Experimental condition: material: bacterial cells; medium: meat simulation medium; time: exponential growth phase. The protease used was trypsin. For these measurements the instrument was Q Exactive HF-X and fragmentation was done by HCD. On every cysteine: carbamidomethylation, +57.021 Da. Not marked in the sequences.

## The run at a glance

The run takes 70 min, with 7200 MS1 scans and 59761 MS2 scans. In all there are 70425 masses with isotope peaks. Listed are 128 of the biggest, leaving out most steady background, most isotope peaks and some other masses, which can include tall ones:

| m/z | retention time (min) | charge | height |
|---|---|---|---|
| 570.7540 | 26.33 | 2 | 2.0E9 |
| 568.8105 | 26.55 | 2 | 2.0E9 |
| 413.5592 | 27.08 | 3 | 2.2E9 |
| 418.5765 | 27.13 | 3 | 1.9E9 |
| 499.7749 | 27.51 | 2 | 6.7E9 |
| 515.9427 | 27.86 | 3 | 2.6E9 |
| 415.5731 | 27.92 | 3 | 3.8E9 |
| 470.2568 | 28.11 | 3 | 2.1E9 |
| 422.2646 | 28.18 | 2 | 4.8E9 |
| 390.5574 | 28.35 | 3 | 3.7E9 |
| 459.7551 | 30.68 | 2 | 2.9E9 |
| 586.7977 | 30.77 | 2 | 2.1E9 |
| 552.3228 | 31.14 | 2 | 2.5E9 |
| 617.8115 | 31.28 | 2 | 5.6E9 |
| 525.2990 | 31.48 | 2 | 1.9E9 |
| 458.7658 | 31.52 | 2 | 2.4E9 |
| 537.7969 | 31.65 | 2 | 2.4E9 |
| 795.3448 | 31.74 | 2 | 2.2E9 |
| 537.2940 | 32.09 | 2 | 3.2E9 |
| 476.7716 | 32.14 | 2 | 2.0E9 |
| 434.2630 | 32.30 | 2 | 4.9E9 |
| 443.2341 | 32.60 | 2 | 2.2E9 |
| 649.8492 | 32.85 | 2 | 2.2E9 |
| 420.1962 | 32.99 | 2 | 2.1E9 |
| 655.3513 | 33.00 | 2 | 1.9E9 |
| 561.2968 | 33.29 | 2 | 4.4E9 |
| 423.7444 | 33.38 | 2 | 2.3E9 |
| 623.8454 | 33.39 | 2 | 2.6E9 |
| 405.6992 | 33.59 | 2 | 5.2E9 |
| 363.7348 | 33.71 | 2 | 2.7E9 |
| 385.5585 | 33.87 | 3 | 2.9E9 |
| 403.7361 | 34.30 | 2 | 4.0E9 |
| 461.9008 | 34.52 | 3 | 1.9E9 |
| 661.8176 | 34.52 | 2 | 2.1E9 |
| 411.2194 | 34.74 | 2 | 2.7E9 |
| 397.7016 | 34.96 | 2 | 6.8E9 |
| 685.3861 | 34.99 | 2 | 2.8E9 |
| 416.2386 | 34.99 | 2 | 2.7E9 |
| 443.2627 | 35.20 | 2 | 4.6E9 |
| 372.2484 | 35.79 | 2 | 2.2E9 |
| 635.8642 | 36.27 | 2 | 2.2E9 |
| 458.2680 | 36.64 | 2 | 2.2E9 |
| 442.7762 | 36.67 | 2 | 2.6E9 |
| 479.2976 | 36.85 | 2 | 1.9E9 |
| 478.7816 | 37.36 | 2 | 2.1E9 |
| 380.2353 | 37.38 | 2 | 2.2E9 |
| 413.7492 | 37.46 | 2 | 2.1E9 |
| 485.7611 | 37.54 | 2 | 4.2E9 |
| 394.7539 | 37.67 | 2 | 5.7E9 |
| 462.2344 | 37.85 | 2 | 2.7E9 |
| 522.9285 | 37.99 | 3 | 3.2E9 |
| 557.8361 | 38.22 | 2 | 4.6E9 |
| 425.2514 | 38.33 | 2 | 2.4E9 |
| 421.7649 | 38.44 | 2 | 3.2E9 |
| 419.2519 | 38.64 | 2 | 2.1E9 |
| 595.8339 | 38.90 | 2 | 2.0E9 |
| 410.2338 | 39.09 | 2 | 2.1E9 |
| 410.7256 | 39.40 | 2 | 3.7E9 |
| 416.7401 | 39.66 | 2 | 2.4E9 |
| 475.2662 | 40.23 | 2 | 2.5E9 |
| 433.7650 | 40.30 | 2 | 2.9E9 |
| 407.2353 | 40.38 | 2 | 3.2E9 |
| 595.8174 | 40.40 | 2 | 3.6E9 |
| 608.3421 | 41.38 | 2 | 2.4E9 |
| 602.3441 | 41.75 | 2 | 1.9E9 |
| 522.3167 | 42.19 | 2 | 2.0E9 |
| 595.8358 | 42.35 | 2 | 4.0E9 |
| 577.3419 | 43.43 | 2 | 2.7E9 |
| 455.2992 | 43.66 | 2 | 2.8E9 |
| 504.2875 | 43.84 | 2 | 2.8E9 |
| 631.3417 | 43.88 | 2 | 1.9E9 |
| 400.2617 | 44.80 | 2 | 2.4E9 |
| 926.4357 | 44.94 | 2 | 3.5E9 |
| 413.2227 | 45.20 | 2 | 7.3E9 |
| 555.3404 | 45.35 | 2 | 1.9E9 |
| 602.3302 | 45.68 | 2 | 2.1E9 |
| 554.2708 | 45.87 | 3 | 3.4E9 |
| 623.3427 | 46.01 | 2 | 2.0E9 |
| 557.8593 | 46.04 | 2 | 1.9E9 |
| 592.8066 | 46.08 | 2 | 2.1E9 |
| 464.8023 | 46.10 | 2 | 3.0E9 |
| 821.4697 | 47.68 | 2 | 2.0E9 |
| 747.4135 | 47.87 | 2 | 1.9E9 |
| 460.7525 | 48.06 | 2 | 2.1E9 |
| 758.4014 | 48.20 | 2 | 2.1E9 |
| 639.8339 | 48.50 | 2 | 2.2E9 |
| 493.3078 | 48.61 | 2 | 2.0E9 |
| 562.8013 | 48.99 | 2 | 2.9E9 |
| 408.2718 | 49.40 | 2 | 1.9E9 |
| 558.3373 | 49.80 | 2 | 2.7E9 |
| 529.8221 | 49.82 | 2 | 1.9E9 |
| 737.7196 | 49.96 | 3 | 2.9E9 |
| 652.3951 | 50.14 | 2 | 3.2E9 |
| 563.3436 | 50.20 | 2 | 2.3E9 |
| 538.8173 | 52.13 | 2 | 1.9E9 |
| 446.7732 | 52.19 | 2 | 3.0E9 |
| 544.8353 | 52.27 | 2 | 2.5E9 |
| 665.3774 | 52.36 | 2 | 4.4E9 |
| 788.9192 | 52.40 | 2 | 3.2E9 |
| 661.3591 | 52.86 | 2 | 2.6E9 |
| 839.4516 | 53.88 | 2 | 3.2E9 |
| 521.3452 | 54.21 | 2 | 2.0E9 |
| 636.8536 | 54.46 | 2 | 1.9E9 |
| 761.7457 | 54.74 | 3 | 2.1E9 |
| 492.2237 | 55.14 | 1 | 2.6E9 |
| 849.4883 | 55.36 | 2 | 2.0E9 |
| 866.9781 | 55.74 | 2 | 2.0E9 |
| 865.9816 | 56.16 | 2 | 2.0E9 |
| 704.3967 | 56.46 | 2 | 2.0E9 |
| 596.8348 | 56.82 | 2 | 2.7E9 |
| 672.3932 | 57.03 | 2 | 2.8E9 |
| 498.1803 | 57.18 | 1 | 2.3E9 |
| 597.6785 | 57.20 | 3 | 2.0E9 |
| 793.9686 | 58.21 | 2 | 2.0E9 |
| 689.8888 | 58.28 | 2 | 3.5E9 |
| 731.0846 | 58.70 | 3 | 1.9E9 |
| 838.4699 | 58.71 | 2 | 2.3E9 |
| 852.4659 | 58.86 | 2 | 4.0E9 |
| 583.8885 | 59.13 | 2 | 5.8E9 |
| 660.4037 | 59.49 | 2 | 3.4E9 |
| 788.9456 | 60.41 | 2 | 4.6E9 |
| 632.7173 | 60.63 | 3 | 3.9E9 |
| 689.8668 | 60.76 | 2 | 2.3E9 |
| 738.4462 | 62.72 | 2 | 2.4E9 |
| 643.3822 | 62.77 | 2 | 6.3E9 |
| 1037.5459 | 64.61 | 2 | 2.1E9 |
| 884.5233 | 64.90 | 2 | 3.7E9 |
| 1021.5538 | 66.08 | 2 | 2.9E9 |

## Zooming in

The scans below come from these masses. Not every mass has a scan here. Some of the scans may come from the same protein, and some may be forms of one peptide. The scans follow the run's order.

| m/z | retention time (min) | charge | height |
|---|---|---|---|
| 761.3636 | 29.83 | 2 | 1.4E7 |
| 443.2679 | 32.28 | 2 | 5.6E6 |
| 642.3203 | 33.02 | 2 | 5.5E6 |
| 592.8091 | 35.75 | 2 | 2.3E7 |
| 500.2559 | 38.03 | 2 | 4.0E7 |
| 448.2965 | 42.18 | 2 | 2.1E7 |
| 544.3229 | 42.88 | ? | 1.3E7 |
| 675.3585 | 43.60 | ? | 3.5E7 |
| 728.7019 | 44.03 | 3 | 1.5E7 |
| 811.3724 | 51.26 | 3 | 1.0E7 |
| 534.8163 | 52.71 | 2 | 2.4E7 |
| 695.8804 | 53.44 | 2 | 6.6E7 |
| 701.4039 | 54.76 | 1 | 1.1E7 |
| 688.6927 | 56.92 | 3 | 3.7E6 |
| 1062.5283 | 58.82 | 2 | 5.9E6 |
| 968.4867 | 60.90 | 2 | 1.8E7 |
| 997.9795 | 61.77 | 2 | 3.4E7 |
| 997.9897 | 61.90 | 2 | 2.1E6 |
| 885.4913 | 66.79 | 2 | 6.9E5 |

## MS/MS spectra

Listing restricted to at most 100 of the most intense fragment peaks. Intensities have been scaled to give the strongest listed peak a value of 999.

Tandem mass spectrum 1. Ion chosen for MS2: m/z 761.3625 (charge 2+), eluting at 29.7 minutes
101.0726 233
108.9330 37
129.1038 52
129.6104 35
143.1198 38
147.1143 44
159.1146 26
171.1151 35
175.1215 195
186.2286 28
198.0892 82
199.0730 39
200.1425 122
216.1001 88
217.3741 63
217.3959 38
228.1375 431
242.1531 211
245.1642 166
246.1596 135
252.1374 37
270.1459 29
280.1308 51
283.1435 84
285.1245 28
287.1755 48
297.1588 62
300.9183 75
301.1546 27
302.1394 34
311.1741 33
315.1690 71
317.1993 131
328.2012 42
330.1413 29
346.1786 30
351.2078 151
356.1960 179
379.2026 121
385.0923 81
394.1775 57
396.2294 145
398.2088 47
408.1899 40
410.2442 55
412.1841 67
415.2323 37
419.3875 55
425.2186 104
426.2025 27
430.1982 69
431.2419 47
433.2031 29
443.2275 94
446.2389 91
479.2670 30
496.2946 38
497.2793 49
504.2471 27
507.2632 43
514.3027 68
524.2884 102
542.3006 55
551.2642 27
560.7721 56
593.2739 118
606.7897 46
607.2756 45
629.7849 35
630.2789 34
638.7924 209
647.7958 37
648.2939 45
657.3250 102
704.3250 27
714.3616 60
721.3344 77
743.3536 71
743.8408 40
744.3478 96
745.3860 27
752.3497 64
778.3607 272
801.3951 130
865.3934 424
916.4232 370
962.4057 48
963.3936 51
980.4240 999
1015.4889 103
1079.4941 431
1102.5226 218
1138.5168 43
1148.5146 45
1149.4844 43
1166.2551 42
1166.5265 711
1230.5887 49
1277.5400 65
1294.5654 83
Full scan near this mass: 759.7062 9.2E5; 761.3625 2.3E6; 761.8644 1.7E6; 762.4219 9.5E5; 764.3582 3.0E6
Putative peptide: GGIQSVDSGQM(ox)EAAR
Confidence: 0.99
Peak labels: Q immonium (101.0726); GI-CO internal (143.1198); GI internal (171.1151); y1 (175.1215); QS-H2O internal (198.0892); a3 (200.1425); QS internal (216.1001); b3 (228.1375); IQ internal (242.1531); y2 (246.1596); QSV-H2O internal (297.1588); SVD internal (302.1394); QSV internal (315.1690); y3 (317.1993); a4 (328.2012); b4 (356.1960); a5 (415.2323); b5-H2O (425.2186); b5-NH3 (426.2025); QSVD internal (430.1982); y8²⁺ (433.2031); b5 (443.2275); y4 (446.2389); a6 (514.3027); b6-H2O (524.2884); b6 (542.3006); y5 (593.2739); y12-H2O²⁺ (638.7924); y12²⁺ (647.7958); y12²⁺ 13C (648.2939); b7 (657.3250); y13²⁺ (704.3250); y7-CH4SO (714.3616); y6 (721.3344); b8 (744.3478); precursor-H2O²⁺ (752.3497); y7 (778.3607); b9 (801.3951); y8 (865.3934); y9-CH4SO (916.4232); y9-H2O (962.4057); y9-NH3 (963.3936); y9 (980.4240); y10-CH4SO (1015.4889); y10 (1079.4941); y11-CH4SO (1102.5226); y11-H2O (1148.5146); y11-NH3 (1149.4844); y11 (1166.5265); y12-CH4SO (1230.5887); y12-NH3 (1277.5400); y12 (1294.5654)

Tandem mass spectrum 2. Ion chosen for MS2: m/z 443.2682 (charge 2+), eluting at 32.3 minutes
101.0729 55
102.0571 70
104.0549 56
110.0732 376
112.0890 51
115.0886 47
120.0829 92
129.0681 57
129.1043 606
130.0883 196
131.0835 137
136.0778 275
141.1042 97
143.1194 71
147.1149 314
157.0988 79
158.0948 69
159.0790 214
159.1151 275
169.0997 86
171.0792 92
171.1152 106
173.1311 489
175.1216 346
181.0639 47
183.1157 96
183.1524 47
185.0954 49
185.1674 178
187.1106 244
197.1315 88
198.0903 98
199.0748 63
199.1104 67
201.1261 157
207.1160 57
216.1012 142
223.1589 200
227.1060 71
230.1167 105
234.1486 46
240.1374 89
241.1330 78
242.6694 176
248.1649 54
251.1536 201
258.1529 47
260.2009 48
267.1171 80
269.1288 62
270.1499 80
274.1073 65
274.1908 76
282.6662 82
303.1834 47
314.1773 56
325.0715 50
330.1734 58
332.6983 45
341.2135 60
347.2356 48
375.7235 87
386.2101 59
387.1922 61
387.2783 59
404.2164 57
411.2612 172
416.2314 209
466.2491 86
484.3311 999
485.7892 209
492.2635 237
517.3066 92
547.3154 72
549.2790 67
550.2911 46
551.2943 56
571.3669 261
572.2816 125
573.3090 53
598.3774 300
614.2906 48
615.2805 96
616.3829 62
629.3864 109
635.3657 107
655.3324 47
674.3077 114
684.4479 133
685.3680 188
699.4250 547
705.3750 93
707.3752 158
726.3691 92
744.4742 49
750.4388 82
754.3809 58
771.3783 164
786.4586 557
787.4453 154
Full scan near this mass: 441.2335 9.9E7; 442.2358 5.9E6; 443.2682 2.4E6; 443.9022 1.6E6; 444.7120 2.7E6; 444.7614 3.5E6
Putative peptide: VSTNPIVR
Confidence: 0.99
Peak labels: R-NH3 immonium (112.0890); y1-NH3 (158.0948); a2 (159.1151); b2-H2O (169.0997); y1 (175.1216); b2 (187.1106); y4²⁺ (242.6694); b3-H2O (270.1499); y2 (274.1908); y6-H2O²⁺ (341.2135); y3 (387.2783); y4 (484.3311); y5 (598.3774); y6 (699.4250); y7 (786.4586)

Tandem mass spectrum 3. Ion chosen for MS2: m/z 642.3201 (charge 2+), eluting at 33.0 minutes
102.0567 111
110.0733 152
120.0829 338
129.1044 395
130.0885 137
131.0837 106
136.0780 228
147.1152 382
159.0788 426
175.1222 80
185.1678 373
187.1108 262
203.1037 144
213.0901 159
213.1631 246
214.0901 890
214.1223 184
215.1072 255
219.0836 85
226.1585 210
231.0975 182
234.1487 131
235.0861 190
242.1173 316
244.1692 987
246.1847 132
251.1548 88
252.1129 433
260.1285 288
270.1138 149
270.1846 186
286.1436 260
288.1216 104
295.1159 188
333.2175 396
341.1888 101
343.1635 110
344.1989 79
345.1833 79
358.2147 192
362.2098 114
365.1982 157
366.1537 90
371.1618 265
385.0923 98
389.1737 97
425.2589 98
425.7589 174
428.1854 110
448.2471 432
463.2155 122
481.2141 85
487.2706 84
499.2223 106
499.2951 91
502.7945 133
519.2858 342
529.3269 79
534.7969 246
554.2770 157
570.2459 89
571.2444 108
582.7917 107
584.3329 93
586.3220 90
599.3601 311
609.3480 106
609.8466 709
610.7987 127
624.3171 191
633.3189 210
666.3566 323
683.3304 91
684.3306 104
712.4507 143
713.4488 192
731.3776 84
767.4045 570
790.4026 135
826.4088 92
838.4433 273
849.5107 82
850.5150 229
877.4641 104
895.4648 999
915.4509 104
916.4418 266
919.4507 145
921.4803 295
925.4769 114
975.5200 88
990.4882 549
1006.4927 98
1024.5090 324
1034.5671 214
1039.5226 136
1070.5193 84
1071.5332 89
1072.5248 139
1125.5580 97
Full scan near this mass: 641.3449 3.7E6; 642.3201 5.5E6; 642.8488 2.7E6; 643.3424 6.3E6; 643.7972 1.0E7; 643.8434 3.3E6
Putative peptide: TGTEGATFAN(deam)SVK
Confidence: 0.99
Peak labels: E immonium (102.0567); F immonium (120.0829); y1-H2O (129.1044); y1-NH3 (130.0885); a2 (131.0837); y1 (147.1152); b2 (159.0788); b3-H2O (242.1173); y2 (246.1847); b3 (260.1285); GTE-H2O internal (270.1138); GTE internal (288.1216); y3 (333.2175); b4-H2O (371.1618); b4 (389.1737); b5-H2O (428.1854); y4 (448.2471); b6-H2O (499.2223); y5 (519.2858); y11-H2O²⁺ (554.2770); y12-H2O²⁺ (582.7917); precursor-H2O²⁺ (633.3189); y6 (666.3566); y7 (767.4045); y8 (838.4433); y9 (895.4648); y10-H2O (1006.4927); y10 (1024.5090); y11 (1125.5580)

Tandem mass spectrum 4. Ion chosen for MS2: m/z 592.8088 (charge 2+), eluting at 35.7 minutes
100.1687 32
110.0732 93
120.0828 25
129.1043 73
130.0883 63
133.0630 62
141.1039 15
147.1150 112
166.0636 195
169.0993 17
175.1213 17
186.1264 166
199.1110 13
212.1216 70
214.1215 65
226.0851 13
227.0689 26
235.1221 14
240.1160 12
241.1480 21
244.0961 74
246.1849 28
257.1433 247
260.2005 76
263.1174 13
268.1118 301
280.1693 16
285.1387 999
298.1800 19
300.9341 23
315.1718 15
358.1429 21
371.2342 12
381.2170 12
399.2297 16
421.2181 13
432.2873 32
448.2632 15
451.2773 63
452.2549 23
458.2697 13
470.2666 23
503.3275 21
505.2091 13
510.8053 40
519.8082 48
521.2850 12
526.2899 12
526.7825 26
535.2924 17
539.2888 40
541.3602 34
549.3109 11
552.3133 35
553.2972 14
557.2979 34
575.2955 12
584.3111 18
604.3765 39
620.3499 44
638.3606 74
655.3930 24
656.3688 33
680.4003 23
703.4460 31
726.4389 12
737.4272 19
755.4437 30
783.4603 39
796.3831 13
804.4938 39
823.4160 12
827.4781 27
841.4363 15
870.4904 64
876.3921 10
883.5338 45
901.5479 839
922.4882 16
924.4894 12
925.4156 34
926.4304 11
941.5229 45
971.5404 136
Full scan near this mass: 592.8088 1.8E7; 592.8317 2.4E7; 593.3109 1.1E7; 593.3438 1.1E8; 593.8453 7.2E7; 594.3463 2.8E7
Putative peptide: DQNFKYEIK
Confidence: 0.90
Peak labels: F immonium (120.0828); y1-H2O (129.1043); y1-NH3 (130.0883); y1 (147.1150); b2-H2O (226.0851); b2-NH3 (227.0689); b2 (244.0961); y2 (260.2005); b3 (358.1429); y3-H2O (371.2342); b4 (505.2091); y8-H2O²⁺ (526.2899); y8-NH3²⁺ (526.7825); y8²⁺ (535.2924); y4 (552.3133); y5 (680.4003); b6 (796.3831); y6 (827.4781); y7-NH3 (924.4894); b7 (925.4156); y7 (941.5229)
Probable co-eluting peptide: FHPTVTASVVK, charge 2, m/z 593.34; its peaks: y2 (246.1849); b2 (285.1387); y4 (432.2873); y5 (503.3275); y6 (604.3765); y7 (703.4460); y8 (804.4938); b8 (841.4363); y9 (901.5479)

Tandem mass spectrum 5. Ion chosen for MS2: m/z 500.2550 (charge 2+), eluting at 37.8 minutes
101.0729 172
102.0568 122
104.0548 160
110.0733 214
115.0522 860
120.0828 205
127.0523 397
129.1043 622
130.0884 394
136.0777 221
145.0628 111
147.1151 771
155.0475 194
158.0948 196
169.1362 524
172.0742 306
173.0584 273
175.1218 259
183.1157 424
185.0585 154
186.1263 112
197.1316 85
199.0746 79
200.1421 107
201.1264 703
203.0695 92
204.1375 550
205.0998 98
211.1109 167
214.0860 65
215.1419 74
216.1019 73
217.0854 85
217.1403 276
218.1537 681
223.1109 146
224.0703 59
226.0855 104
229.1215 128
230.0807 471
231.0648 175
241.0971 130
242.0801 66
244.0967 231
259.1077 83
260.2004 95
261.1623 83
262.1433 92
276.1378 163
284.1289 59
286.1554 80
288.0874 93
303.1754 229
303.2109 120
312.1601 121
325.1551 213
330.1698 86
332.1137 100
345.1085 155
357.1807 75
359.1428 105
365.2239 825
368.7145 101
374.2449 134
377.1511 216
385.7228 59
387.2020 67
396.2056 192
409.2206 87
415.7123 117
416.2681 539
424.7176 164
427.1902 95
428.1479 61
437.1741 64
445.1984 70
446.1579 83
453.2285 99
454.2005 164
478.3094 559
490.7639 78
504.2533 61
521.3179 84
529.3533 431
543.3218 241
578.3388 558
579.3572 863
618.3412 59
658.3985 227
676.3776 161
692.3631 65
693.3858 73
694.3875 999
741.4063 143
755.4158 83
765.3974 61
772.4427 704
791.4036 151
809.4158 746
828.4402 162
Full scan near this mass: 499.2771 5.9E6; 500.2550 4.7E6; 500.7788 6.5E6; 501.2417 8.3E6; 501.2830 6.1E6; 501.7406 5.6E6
Putative peptide: GNSYGFAVGK
Confidence: 0.99
Peak labels: F immonium (120.0828); y1-H2O (129.1043); y1-NH3 (130.0884); Y immonium (136.0777); y1 (147.1151); b2-NH3 (155.0475); b2 (172.0742); y2-H2O (186.1263); y2 (204.1375); b3-H2O (241.0971); b3-NH3 (242.0801); b3 (259.1077); y5²⁺ (261.1623); y3 (303.2109); y4 (374.2449); y5 (521.3179); y6 (578.3388); y7 (741.4063); y8 (828.4402)
Probable co-eluting peptide: EVNELLQR, charge 2, m/z 500.78; its peaks: y1 (175.1218); b2 (229.1215); y3 (416.2681); y4 (529.3533); y5 (658.3985); y6 (772.4427)

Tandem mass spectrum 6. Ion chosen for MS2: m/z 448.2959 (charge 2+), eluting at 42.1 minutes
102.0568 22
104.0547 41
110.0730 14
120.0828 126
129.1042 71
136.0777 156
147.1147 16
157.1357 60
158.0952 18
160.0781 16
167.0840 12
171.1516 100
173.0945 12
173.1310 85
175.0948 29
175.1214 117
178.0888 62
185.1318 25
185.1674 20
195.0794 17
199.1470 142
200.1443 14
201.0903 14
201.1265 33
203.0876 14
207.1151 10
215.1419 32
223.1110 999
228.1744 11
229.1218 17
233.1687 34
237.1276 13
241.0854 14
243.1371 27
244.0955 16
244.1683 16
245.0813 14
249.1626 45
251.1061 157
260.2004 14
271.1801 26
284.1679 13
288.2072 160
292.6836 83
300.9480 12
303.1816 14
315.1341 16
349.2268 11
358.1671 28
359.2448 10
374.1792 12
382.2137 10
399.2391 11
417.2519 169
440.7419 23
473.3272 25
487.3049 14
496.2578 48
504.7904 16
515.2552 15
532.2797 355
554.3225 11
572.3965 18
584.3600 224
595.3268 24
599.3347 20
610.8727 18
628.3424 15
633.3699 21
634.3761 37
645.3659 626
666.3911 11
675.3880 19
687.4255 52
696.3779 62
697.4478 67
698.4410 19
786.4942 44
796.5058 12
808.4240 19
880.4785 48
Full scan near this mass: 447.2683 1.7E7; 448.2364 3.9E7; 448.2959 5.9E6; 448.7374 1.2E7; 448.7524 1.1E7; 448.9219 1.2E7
Putative peptide: VVIPQAIR
Confidence: 0.99
Peak labels: y1-NH3 (158.0952); a2 (171.1516); y1 (175.1214); b2 (199.1470); y2-NH3 (271.1801); y5-NH3²⁺ (284.1679); y2 (288.2072); y5²⁺ (292.6836); y6²⁺ (349.2268); y3 (359.2448); y4 (487.3049); y5 (584.3600); y6 (697.4478)
Probable co-eluting peptide: MAENIVDVAVKR, charge 3, m/z 448.92; its peaks: b2 (203.0876); y4 (473.3272); y5 (572.3965); y6 (687.4255); y7 (786.4942)

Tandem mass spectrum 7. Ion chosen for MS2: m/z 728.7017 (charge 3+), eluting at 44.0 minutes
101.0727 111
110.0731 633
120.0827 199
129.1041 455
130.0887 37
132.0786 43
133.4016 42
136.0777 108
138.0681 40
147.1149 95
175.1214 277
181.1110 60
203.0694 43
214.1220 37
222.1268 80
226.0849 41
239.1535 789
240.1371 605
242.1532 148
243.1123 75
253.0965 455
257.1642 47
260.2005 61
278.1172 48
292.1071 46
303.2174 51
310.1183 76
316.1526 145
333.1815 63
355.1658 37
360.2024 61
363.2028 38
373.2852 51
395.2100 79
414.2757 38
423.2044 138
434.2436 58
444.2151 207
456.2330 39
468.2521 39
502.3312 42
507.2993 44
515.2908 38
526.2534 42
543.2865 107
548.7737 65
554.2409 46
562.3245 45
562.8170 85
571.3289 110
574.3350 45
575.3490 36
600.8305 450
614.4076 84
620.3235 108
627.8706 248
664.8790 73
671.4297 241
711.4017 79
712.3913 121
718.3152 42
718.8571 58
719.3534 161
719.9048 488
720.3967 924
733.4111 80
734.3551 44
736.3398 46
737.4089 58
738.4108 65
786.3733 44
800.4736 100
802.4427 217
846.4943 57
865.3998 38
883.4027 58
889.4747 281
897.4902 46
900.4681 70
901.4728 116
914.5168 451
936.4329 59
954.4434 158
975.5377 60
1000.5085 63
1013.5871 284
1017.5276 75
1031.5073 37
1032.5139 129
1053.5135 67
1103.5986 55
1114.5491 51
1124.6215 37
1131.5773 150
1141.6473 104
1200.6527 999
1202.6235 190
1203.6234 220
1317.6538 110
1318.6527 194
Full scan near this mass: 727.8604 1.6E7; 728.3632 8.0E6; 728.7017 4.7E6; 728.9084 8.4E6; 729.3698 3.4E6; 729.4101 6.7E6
Putative peptide: EKGNSYGFAVNQSGNEELLK
Confidence: 0.99
Peak labels: Q immonium (101.0727); F immonium (120.0827); y1-H2O (129.1041); y1-NH3 (130.0887); Y immonium (136.0777); y1 (147.1149); b2-H2O (240.1371); y2 (260.2005); y3 (373.2852); y4 (502.3312); b7 (736.3398); y7 (802.4427); b8-H2O (865.3998); b8 (883.4027); y8 (889.4747); b9-H2O (936.4329); b9 (954.4434); y9-NH3 (1000.5085); y9 (1017.5276); b10 (1053.5135); y10-NH3 (1114.5491); y10 (1131.5773)

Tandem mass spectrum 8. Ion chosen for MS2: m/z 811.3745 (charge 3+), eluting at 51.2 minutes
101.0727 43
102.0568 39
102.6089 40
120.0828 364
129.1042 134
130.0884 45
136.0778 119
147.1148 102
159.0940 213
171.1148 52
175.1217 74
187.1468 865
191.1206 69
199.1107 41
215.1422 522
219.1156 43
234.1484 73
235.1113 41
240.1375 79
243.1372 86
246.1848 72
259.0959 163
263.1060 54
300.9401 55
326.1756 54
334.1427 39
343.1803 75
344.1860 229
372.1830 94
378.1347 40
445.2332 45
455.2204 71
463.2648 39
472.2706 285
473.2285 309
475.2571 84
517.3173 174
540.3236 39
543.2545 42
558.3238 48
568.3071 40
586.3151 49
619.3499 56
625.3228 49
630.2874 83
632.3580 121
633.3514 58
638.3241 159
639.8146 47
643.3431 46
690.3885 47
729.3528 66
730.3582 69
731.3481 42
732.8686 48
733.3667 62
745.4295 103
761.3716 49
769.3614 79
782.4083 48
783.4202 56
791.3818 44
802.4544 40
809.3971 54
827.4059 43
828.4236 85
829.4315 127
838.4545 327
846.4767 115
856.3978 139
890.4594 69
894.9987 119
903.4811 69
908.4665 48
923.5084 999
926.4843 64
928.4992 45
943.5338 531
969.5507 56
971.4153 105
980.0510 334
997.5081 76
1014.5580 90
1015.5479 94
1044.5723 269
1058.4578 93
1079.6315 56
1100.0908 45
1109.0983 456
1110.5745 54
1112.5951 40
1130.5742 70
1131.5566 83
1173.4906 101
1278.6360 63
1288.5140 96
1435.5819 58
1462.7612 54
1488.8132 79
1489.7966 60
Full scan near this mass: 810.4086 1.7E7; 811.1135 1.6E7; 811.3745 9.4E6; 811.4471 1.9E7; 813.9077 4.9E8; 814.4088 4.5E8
Putative peptide: EKYGFTTVAFDDSDSMYNDVK
Confidence: 0.99
Peak labels: a1 (102.0568); F immonium (120.0828); y1-H2O (129.1042); y1-NH3 (130.0884); Y immonium (136.0778); y1 (147.1148); b2-H2O (240.1375); y2 (246.1848); y3-NH3 (344.1860); b8-NH3²⁺ (455.2204); y4 (475.2571); y5 (638.3241); b13²⁺ (731.3481); y6 (769.3614); b7-H2O (809.3971); b7 (827.4059); y7 (856.3978); b8-H2O (908.4665); b8 (926.4843); y8 (971.4153); b9 (997.5081); y9 (1058.4578); y10 (1173.4906); y11 (1288.5140); y12 (1435.5819)
Probable co-eluting peptide: VGWFDSVVVSHACR, charge 2, m/z 809.91; its peaks: y1 (175.1217); b3 (343.1803); y4 (543.2545); y5 (630.2874); y6 (729.3528); b7 (791.3818); y7 (828.4236)

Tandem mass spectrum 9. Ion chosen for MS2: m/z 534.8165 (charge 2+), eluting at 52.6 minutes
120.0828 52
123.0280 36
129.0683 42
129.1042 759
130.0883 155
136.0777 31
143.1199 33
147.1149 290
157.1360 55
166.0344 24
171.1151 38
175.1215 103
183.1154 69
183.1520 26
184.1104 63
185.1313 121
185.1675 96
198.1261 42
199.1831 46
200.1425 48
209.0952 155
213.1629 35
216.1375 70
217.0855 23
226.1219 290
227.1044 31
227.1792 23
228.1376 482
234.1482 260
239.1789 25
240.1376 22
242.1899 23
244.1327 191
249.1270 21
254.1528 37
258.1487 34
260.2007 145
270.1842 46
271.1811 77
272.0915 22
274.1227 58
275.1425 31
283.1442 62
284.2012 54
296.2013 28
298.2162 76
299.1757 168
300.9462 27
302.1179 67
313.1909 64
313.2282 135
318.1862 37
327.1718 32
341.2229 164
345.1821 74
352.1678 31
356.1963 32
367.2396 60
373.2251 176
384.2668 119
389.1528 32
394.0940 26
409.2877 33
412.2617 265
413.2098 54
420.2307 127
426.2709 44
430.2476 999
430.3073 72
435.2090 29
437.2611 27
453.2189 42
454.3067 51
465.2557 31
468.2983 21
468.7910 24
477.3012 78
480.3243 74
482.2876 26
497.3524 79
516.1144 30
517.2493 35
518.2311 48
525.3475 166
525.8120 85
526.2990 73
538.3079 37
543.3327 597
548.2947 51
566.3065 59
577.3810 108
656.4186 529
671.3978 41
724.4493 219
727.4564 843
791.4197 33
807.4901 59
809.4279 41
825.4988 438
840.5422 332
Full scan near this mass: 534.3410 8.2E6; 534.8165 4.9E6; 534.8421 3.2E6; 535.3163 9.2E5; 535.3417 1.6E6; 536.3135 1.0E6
Putative peptide: DKTFFGLIK
Confidence: 0.99
Peak labels: F immonium (120.0828); y1-H2O (129.1042); y1-NH3 (130.0883); y1 (147.1149); a2 (216.1375); b2-H2O (226.1219); b2-NH3 (227.1044); y2-H2O (242.1899); b2 (244.1327); y2 (260.2007); GLI internal (284.2012); FGL internal (318.1862); b3-H2O (327.1718); b3 (345.1821); FFG internal (352.1678); y4 (430.3073); TFFG internal (453.2189); FFGL internal (465.2557); y8-H2O²⁺ (468.2983); y8-NH3²⁺ (468.7910); y8²⁺ (477.3012); precursor-H2O²⁺ (525.8120); precursor-NH3²⁺ (526.2990); y5 (577.3810); y6 (724.4493); b7-H2O (791.4197); y7-H2O (807.4901); b7 (809.4279); y7 (825.4988)

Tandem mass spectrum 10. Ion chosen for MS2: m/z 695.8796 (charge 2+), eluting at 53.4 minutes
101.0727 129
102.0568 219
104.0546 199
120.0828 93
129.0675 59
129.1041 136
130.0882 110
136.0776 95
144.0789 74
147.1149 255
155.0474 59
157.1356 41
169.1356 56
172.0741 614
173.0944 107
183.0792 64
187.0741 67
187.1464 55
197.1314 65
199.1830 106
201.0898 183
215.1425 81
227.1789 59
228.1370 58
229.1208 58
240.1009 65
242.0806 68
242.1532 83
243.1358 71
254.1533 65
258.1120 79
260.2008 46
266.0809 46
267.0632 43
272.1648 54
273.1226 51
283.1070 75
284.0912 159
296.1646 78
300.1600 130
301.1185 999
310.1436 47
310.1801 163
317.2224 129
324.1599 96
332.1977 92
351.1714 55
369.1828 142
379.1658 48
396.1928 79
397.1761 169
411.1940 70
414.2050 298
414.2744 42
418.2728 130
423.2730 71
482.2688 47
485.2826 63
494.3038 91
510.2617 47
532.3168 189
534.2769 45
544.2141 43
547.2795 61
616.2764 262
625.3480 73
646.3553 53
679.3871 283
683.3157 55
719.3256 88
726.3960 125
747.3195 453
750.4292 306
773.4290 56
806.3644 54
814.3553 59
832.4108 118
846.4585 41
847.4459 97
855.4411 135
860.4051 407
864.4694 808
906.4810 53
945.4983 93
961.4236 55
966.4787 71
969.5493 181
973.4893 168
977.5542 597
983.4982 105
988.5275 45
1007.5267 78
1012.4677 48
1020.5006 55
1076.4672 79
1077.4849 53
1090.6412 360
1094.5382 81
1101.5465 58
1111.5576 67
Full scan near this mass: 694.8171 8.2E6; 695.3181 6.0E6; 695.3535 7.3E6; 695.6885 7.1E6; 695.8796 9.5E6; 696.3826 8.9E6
Putative peptide: NGELLNAFNTGLK
Confidence: 0.99
Peak labels: E immonium (102.0568); F immonium (120.0828); y1-H2O (129.1041); y1-NH3 (130.0882); a2 (144.0789); y1 (147.1149); b2-NH3 (155.0474); b2 (172.0741); GE internal (187.0741); LL-CO internal (199.1830); EL-CO internal (215.1425); LL internal (227.1789); LN internal (228.1370); EL internal (243.1358); TGL-H2O internal (254.1533); y2 (260.2008); TGL internal (272.1648); a3 (273.1226); b3-H2O (283.1070); b3-NH3 (284.0912); GEL internal (300.1600); b3 (301.1185); y3 (317.2224); b4-H2O (396.1928); b4-NH3 (397.1761); b4 (414.2050); y4 (418.2728); b5-NH3 (510.2617); y5 (532.3168); y6 (679.3871); y7 (750.4292); y8-H2O (846.4585); y8-NH3 (847.4459); y8 (864.4694); a9 (945.4983); b9 (973.4893); y9 (977.5542); y10 (1090.6412)

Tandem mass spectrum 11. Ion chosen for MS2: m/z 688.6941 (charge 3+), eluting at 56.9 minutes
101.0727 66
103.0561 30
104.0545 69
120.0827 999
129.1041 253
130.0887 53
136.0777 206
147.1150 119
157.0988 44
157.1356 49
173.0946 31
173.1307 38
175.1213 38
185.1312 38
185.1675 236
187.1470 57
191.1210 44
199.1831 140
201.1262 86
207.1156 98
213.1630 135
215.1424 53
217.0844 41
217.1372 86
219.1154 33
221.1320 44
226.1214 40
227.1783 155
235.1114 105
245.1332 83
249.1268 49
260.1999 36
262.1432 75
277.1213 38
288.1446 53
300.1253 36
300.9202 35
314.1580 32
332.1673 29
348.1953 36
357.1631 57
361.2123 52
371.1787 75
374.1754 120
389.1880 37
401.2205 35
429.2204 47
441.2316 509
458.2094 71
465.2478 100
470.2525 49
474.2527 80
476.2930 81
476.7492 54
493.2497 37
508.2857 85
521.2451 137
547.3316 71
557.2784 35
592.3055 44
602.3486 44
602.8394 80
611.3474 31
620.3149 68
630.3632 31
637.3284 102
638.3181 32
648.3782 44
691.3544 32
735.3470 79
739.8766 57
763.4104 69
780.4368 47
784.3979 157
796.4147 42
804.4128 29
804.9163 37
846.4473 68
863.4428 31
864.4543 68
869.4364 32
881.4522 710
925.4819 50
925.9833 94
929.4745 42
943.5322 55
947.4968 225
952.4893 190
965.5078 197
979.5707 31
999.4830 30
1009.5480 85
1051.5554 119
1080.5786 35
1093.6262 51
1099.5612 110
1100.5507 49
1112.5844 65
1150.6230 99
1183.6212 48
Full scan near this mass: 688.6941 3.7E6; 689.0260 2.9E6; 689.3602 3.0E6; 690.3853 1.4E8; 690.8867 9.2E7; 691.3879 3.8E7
Putative peptide: KYAIATDTTFAPFEFVDK
Confidence: 0.99
Peak labels: F immonium (120.0827); y1-H2O (129.1041); y1-NH3 (130.0887); Y immonium (136.0777); y1 (147.1150); AI-CO internal (157.1356); AT internal (173.0946); AI internal (185.1312); FA-CO internal (191.1210); YA-CO internal (207.1156); TD internal (217.0844); PF-CO internal (217.1372); FA internal (219.1154); TF-CO internal (221.1320); YA internal (235.1114); PF internal (245.1332); TF internal (249.1268); y2 (262.1432); FE internal (277.1213); YAI internal (348.1953); y3 (361.2123); PFE internal (374.1754); y7²⁺ (441.2316); b9-H2O²⁺ (474.2527); b4 (476.2930); y8²⁺ (476.7492); y4 (508.2857); PFEF internal (521.2451); b5 (547.3316); b11²⁺ (592.3055); PFEFV internal (620.3149); y5 (637.3284); b6 (648.3782); PFEFVD internal (735.3470); b7 (763.4104); y6 (784.3979); b8-H2O (846.4473); y7-H2O (863.4428); b8 (864.4543); y7 (881.4522); b9-H2O (947.4968); y8 (952.4893); b9 (965.5078); y9 (1099.5612); b10 (1112.5844); b11 (1183.6212)

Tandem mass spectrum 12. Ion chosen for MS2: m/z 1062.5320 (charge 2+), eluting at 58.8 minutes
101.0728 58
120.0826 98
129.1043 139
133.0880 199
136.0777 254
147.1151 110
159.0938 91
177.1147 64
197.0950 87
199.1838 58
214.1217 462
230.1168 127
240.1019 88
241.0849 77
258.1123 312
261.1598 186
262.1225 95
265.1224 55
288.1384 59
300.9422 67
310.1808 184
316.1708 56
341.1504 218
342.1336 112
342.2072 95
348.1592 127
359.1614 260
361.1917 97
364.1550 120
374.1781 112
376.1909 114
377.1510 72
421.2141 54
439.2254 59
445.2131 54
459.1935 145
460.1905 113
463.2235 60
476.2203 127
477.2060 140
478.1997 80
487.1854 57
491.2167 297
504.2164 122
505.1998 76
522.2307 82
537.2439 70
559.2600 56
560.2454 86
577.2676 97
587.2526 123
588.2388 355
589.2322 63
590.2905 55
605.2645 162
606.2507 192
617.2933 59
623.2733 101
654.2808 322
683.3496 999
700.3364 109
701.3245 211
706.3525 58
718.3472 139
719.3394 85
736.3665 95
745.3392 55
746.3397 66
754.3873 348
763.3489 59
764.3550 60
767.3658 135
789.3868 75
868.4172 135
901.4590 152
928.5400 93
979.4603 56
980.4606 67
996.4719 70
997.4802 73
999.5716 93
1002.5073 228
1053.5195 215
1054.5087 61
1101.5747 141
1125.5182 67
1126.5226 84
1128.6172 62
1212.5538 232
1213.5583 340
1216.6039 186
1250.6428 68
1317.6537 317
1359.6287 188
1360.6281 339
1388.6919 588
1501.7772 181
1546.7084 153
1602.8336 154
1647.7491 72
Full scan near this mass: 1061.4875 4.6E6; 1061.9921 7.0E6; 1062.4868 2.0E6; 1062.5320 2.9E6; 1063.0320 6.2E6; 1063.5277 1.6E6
Putative peptide: QETYTIATDVTFAPFEYK
Confidence: 0.99
Peak labels: a1 (101.0728); F immonium (120.0826); y1-H2O (129.1043); Y immonium (136.0777); y1 (147.1151); a2 (230.1168); b2-H2O (240.1019); b2-NH3 (241.0849); b2 (258.1123); TY internal (265.1224); y2 (310.1808); FAP internal (316.1708); b3-H2O (341.1504); b3-NH3 (342.1336); b3 (359.1614); PFE internal (374.1781); y3-H2O (421.2141); y3 (439.2254); APFE internal (445.2131); DVTF internal (463.2235); b4-H2O (504.2164); b4-NH3 (505.1998); b4 (522.2307); PFEY internal (537.2439); b5-H2O (605.2645); b5-NH3 (606.2507); b5 (623.2733); y5 (683.3496); b6-H2O (718.3472); b6-NH3 (719.3394); b6 (736.3665); y6 (754.3873); b7-H2O (789.3868); y7 (901.4590); y8 (1002.5073); precursor-H2O²⁺ (1053.5195); y9 (1101.5747); y10 (1216.6039); y11 (1317.6537); y12 (1388.6919); y13 (1501.7772); y14 (1602.8336)
Probable co-eluting peptide: VNFDTWFSEQTLYDDNK, charge 2, m/z 1061.49; its peaks: b2 (214.1217); y2 (261.1598); b3 (361.1917); y3 (376.1909); b4 (476.2203); y4 (491.2167); b5 (577.2676); y5 (654.2808); b6 (763.3489); y6 (767.3658); y7 (868.4172); y8 (996.4719); y9 (1125.5182); y10 (1212.5538); y11 (1359.6287)

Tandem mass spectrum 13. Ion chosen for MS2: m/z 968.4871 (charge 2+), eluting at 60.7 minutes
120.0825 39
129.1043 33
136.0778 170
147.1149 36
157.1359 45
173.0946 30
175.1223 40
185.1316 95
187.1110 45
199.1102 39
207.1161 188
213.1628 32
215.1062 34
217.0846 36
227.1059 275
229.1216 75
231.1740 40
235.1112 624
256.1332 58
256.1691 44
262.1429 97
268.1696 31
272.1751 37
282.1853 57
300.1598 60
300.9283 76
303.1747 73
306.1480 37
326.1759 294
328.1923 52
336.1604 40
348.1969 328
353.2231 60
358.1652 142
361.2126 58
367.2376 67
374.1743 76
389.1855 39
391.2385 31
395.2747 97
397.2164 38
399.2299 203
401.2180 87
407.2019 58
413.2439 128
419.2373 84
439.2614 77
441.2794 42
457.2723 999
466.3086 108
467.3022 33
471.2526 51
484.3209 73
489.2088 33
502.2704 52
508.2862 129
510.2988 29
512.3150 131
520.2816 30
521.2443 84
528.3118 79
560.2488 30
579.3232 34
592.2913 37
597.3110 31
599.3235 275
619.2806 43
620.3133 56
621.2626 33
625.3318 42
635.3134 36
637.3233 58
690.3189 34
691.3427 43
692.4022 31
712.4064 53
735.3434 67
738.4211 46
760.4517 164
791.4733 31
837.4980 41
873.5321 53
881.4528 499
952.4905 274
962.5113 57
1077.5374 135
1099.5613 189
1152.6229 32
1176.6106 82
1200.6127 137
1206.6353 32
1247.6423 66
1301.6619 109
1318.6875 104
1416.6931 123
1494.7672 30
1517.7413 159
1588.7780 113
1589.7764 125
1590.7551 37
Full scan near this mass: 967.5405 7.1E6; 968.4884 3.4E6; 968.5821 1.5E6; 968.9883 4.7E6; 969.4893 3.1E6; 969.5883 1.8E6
Against scan 11, the neutral mass is about 128.10 Da lighter. Shared peaks include that scan's y1, y2, y3, y4, y5, y7, y8 and y9. Moved by the same mass: scan 11's b4 to 348.1969 (b3 here), b5 to 419.2373 (b4 here), b6 to 520.2816 (b5 here), b7 to 635.3134 (b6 here).
Putative peptide: YAIATDTTFAPFEFVDK
Confidence: 0.99
Peak labels: F immonium (120.0825); y1-H2O (129.1043); Y immonium (136.0778); y1 (147.1149); a2 (207.1161); b2 (235.1112); AIA internal (256.1691); y2 (262.1429); b3 (348.1969); y3 (361.2126); PFE internal (374.1743); a4 (391.2385); b4 (419.2373); b5-H2O (502.2704); y4 (508.2862); b5 (520.2816); PFEF internal (521.2443); y10-NH3²⁺ (592.2913); PFEFV internal (620.3133); b6 (635.3134); y5 (637.3233); PFEFVD internal (735.3434); y7 (881.4528); y8 (952.4905); y9 (1099.5613); y10 (1200.6127); y11 (1301.6619); y12 (1416.6931); y13 (1517.7413); y14 (1588.7780); y14 13C (1589.7764)

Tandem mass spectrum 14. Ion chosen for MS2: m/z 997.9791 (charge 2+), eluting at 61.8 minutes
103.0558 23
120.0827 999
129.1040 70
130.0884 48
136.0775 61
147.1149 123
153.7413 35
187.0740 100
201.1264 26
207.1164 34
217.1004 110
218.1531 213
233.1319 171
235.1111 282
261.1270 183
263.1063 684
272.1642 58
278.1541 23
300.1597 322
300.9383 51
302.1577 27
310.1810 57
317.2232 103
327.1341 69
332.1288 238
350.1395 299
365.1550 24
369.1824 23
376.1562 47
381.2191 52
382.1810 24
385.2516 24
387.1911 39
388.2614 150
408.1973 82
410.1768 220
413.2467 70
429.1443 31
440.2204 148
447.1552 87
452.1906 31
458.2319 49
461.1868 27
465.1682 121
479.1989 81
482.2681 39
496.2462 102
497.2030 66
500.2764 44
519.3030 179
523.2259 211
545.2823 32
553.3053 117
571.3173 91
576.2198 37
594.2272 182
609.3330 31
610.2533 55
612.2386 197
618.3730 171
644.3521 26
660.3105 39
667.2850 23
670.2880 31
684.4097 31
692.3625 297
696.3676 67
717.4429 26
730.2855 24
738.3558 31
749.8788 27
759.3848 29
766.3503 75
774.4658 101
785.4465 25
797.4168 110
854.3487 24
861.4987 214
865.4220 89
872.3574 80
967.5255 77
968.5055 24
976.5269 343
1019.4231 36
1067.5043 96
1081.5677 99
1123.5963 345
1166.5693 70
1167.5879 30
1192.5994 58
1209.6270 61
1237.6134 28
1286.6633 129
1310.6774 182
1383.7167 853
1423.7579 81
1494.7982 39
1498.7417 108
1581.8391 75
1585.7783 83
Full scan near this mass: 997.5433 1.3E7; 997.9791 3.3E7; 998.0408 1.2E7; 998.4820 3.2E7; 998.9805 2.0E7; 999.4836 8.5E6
Putative peptide: FDFSDPYFDSGVVMAVAK
Confidence: 0.99
Peak labels: F immonium (120.0827); y1-H2O (129.1040); y1-NH3 (130.0884); Y immonium (136.0775); y1 (147.1149); y2-NH3 (201.1264); y2 (218.1531); PY-CO internal (233.1319); a2 (235.1111); PY internal (261.1270); b2 (263.1063); VMA internal (302.1577); y3 (317.2232); DFS-H2O internal (332.1288); DFS internal (350.1395); DPY internal (376.1562); a3 (382.1810); y4 (388.2614); PYF internal (408.1973); b3 (410.1768); DFSD internal (465.1682); b4-H2O (479.1989); y5 (519.3030); DPYF internal (523.2259); b5-H2O (594.2272); b5 (612.2386); y6 (618.3730); PYFDSG internal (667.2850); y13²⁺ (692.3625); y7 (717.4429); y14²⁺ (749.8788); y8 (774.4658); b7-H2O (854.3487); y9 (861.4987); b7 (872.3574); y10 (976.5269); b8 (1019.4231); y11 (1123.5963); y12 (1286.6633); y13 (1383.7167); y14 (1498.7417); y15 (1585.7783)

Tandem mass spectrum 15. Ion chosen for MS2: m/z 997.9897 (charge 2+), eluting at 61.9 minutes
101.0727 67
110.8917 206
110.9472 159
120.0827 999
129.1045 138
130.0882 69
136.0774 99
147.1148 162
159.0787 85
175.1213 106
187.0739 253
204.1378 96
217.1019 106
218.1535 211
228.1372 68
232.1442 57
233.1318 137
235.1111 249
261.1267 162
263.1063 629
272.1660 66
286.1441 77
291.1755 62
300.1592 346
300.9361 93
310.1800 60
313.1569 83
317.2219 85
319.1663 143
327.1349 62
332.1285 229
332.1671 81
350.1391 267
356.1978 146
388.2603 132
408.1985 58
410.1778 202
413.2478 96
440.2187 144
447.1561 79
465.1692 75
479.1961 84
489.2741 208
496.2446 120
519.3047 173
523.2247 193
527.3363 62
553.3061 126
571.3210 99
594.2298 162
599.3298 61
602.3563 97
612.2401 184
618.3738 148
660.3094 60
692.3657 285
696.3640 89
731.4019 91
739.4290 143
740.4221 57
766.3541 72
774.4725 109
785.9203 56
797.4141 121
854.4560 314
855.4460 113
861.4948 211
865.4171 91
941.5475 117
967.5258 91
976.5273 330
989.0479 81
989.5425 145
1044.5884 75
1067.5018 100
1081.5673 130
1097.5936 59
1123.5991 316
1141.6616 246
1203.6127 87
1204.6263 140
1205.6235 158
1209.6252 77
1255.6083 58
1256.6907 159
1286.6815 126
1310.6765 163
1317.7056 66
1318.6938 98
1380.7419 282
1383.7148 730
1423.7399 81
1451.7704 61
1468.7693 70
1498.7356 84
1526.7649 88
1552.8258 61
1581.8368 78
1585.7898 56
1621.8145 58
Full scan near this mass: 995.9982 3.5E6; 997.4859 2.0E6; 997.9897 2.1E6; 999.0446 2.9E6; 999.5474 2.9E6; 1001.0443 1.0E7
The same precursor as scan 14 and at about the same time. The peaks in common include that scan's y8, y9, y10, y11, y13, y13²⁺, y14 and y15.
Putative peptide: FDFSDPYFDSGVVMAVAK
Confidence: 0.90
Peak labels: F immonium (120.0827); y1-H2O (129.1045); y1-NH3 (130.0882); Y immonium (136.0774); y1 (147.1148); y2 (218.1535); a2 (235.1111); b2 (263.1063); y3 (317.2219); DFS-H2O internal (332.1285); DFS internal (350.1391); y4 (388.2603); PYF internal (408.1985); b3 (410.1778); DFSD internal (465.1692); b4-H2O (479.1961); y5 (519.3047); DPYF internal (523.2247); b5-H2O (594.2298); b5 (612.2401); y6 (618.3738); y13²⁺ (692.3657); y8 (774.4725); y9 (861.4948); y10 (976.5273); y11 (1123.5991); y13 (1383.7148); y14 (1498.7356); y15 (1585.7898)

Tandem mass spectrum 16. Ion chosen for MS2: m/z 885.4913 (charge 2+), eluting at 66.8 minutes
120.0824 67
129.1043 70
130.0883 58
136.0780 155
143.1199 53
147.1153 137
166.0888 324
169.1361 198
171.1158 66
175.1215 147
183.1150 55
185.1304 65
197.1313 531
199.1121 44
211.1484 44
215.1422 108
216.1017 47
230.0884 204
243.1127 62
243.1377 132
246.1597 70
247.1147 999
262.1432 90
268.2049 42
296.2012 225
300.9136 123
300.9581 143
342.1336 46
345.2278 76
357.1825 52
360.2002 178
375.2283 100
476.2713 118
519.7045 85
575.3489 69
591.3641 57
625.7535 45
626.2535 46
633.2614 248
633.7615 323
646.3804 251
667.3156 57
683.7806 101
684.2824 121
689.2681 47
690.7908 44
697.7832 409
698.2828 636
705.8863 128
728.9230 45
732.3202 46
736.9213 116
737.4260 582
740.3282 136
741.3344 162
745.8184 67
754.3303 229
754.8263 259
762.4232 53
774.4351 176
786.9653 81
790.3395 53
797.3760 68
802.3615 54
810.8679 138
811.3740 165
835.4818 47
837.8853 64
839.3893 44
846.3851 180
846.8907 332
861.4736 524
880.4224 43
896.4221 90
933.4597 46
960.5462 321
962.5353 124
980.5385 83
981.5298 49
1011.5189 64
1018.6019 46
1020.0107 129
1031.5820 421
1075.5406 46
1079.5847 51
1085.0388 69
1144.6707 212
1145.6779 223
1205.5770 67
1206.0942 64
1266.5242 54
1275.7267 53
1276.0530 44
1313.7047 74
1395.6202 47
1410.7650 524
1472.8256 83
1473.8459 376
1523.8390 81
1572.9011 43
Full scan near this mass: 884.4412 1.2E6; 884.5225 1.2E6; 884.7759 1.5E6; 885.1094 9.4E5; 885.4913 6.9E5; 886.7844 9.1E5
Putative peptide: VM(ox)IPSFVNQFVMTLK
Confidence: 0.90
Peak labels: F immonium (120.0824); y1-H2O (129.1043); y1-NH3 (130.0883); y1 (147.1153); b2-CH4SO (183.1150); b2 (247.1147); b3-CH4SO (296.2012); b3 (360.2002); y5 (591.3641); y12²⁺ (705.8863); y13²⁺ (762.4232); y8-H2O (962.5353); y8 (980.5385); y11 (1313.7047); y12 (1410.7650); y13 (1523.8390)

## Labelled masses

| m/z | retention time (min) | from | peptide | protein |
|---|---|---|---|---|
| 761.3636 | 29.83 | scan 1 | GGIQSVDSGQM(ox)EAAR | Glutamine ABC transporter substrate-binding protein GlnH (A0A1D2L6T5) |
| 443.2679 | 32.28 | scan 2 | VSTNPIVR | Glutamine ABC transporter substrate-binding protein GlnH (A0A1D2L6T5) |
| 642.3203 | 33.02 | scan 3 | TGTEGATFAN(deam)SVK | Glutamine ABC transporter substrate-binding protein GlnH (A0A1D2L6T5) |
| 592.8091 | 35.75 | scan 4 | DQNFKYEIK | Glutamine ABC transporter substrate-binding protein GlnH (A0A1D2L6T5) |
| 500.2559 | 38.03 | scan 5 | GNSYGFAVGK | Glutamine ABC transporter substrate-binding protein GlnH (A0A1D2L6T5) |
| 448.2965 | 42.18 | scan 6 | VVIPQAIR | Glutamine ABC transporter substrate-binding protein GlnH (A0A1D2L6T5) |
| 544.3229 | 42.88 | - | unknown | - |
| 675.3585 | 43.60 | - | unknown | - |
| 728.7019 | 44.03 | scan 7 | EKGNSYGFAVNQSGNEELLK | Glutamine ABC transporter substrate-binding protein GlnH (A0A1D2L6T5) |
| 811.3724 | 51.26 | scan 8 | EKYGFTTVAFDDSDSMYNDVK | Glutamine ABC transporter substrate-binding protein GlnH (A0A1D2L6T5) |
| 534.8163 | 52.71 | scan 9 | DKTFFGLIK | Glutamine ABC transporter substrate-binding protein GlnH (A0A1D2L6T5) |
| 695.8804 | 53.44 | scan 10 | NGELLNAFNTGLK | Glutamine ABC transporter substrate-binding protein GlnH (A0A1D2L6T5) |
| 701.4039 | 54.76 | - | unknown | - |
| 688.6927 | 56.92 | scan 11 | KYAIATDTTFAPFEFVDK | Glutamine ABC transporter substrate-binding protein GlnH (A0A1D2L6T5) |
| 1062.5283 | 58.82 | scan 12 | QETYTIATDVTFAPFEYK | Glutamine ABC transporter substrate-binding protein GlnH (A0A1D2L6T5) |
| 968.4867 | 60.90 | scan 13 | YAIATDTTFAPFEFVDK | Glutamine ABC transporter substrate-binding protein GlnH (A0A1D2L6T5) |
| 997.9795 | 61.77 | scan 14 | FDFSDPYFDSGVVMAVAK | Glutamine ABC transporter substrate-binding protein GlnH (A0A1D2L6T5) |
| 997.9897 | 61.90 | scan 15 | FDFSDPYFDSGVVMAVAK | Glutamine ABC transporter substrate-binding protein GlnH (A0A1D2L6T5) |
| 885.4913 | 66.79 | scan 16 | VM(ox)IPSFVNQFVMTLK | Glutamine ABC transporter substrate-binding protein GlnH (A0A1D2L6T5) |

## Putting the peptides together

- Scans 1, 2, 3, 4, 5, 6, 7, 8, 9, 10, 11, 12, 13, 14, 15 and 16: 15 peptides of Glutamine ABC transporter substrate-binding protein GlnH (BTBSAS_90038, A0A1D2L6T5). These scans cover residues 32-49, 210-229, 269-286, 304-312, 345-362, 382-415, 448-457, 460-472, 499-507, 543-550, 608-622 and 635-657 of its 720 residues.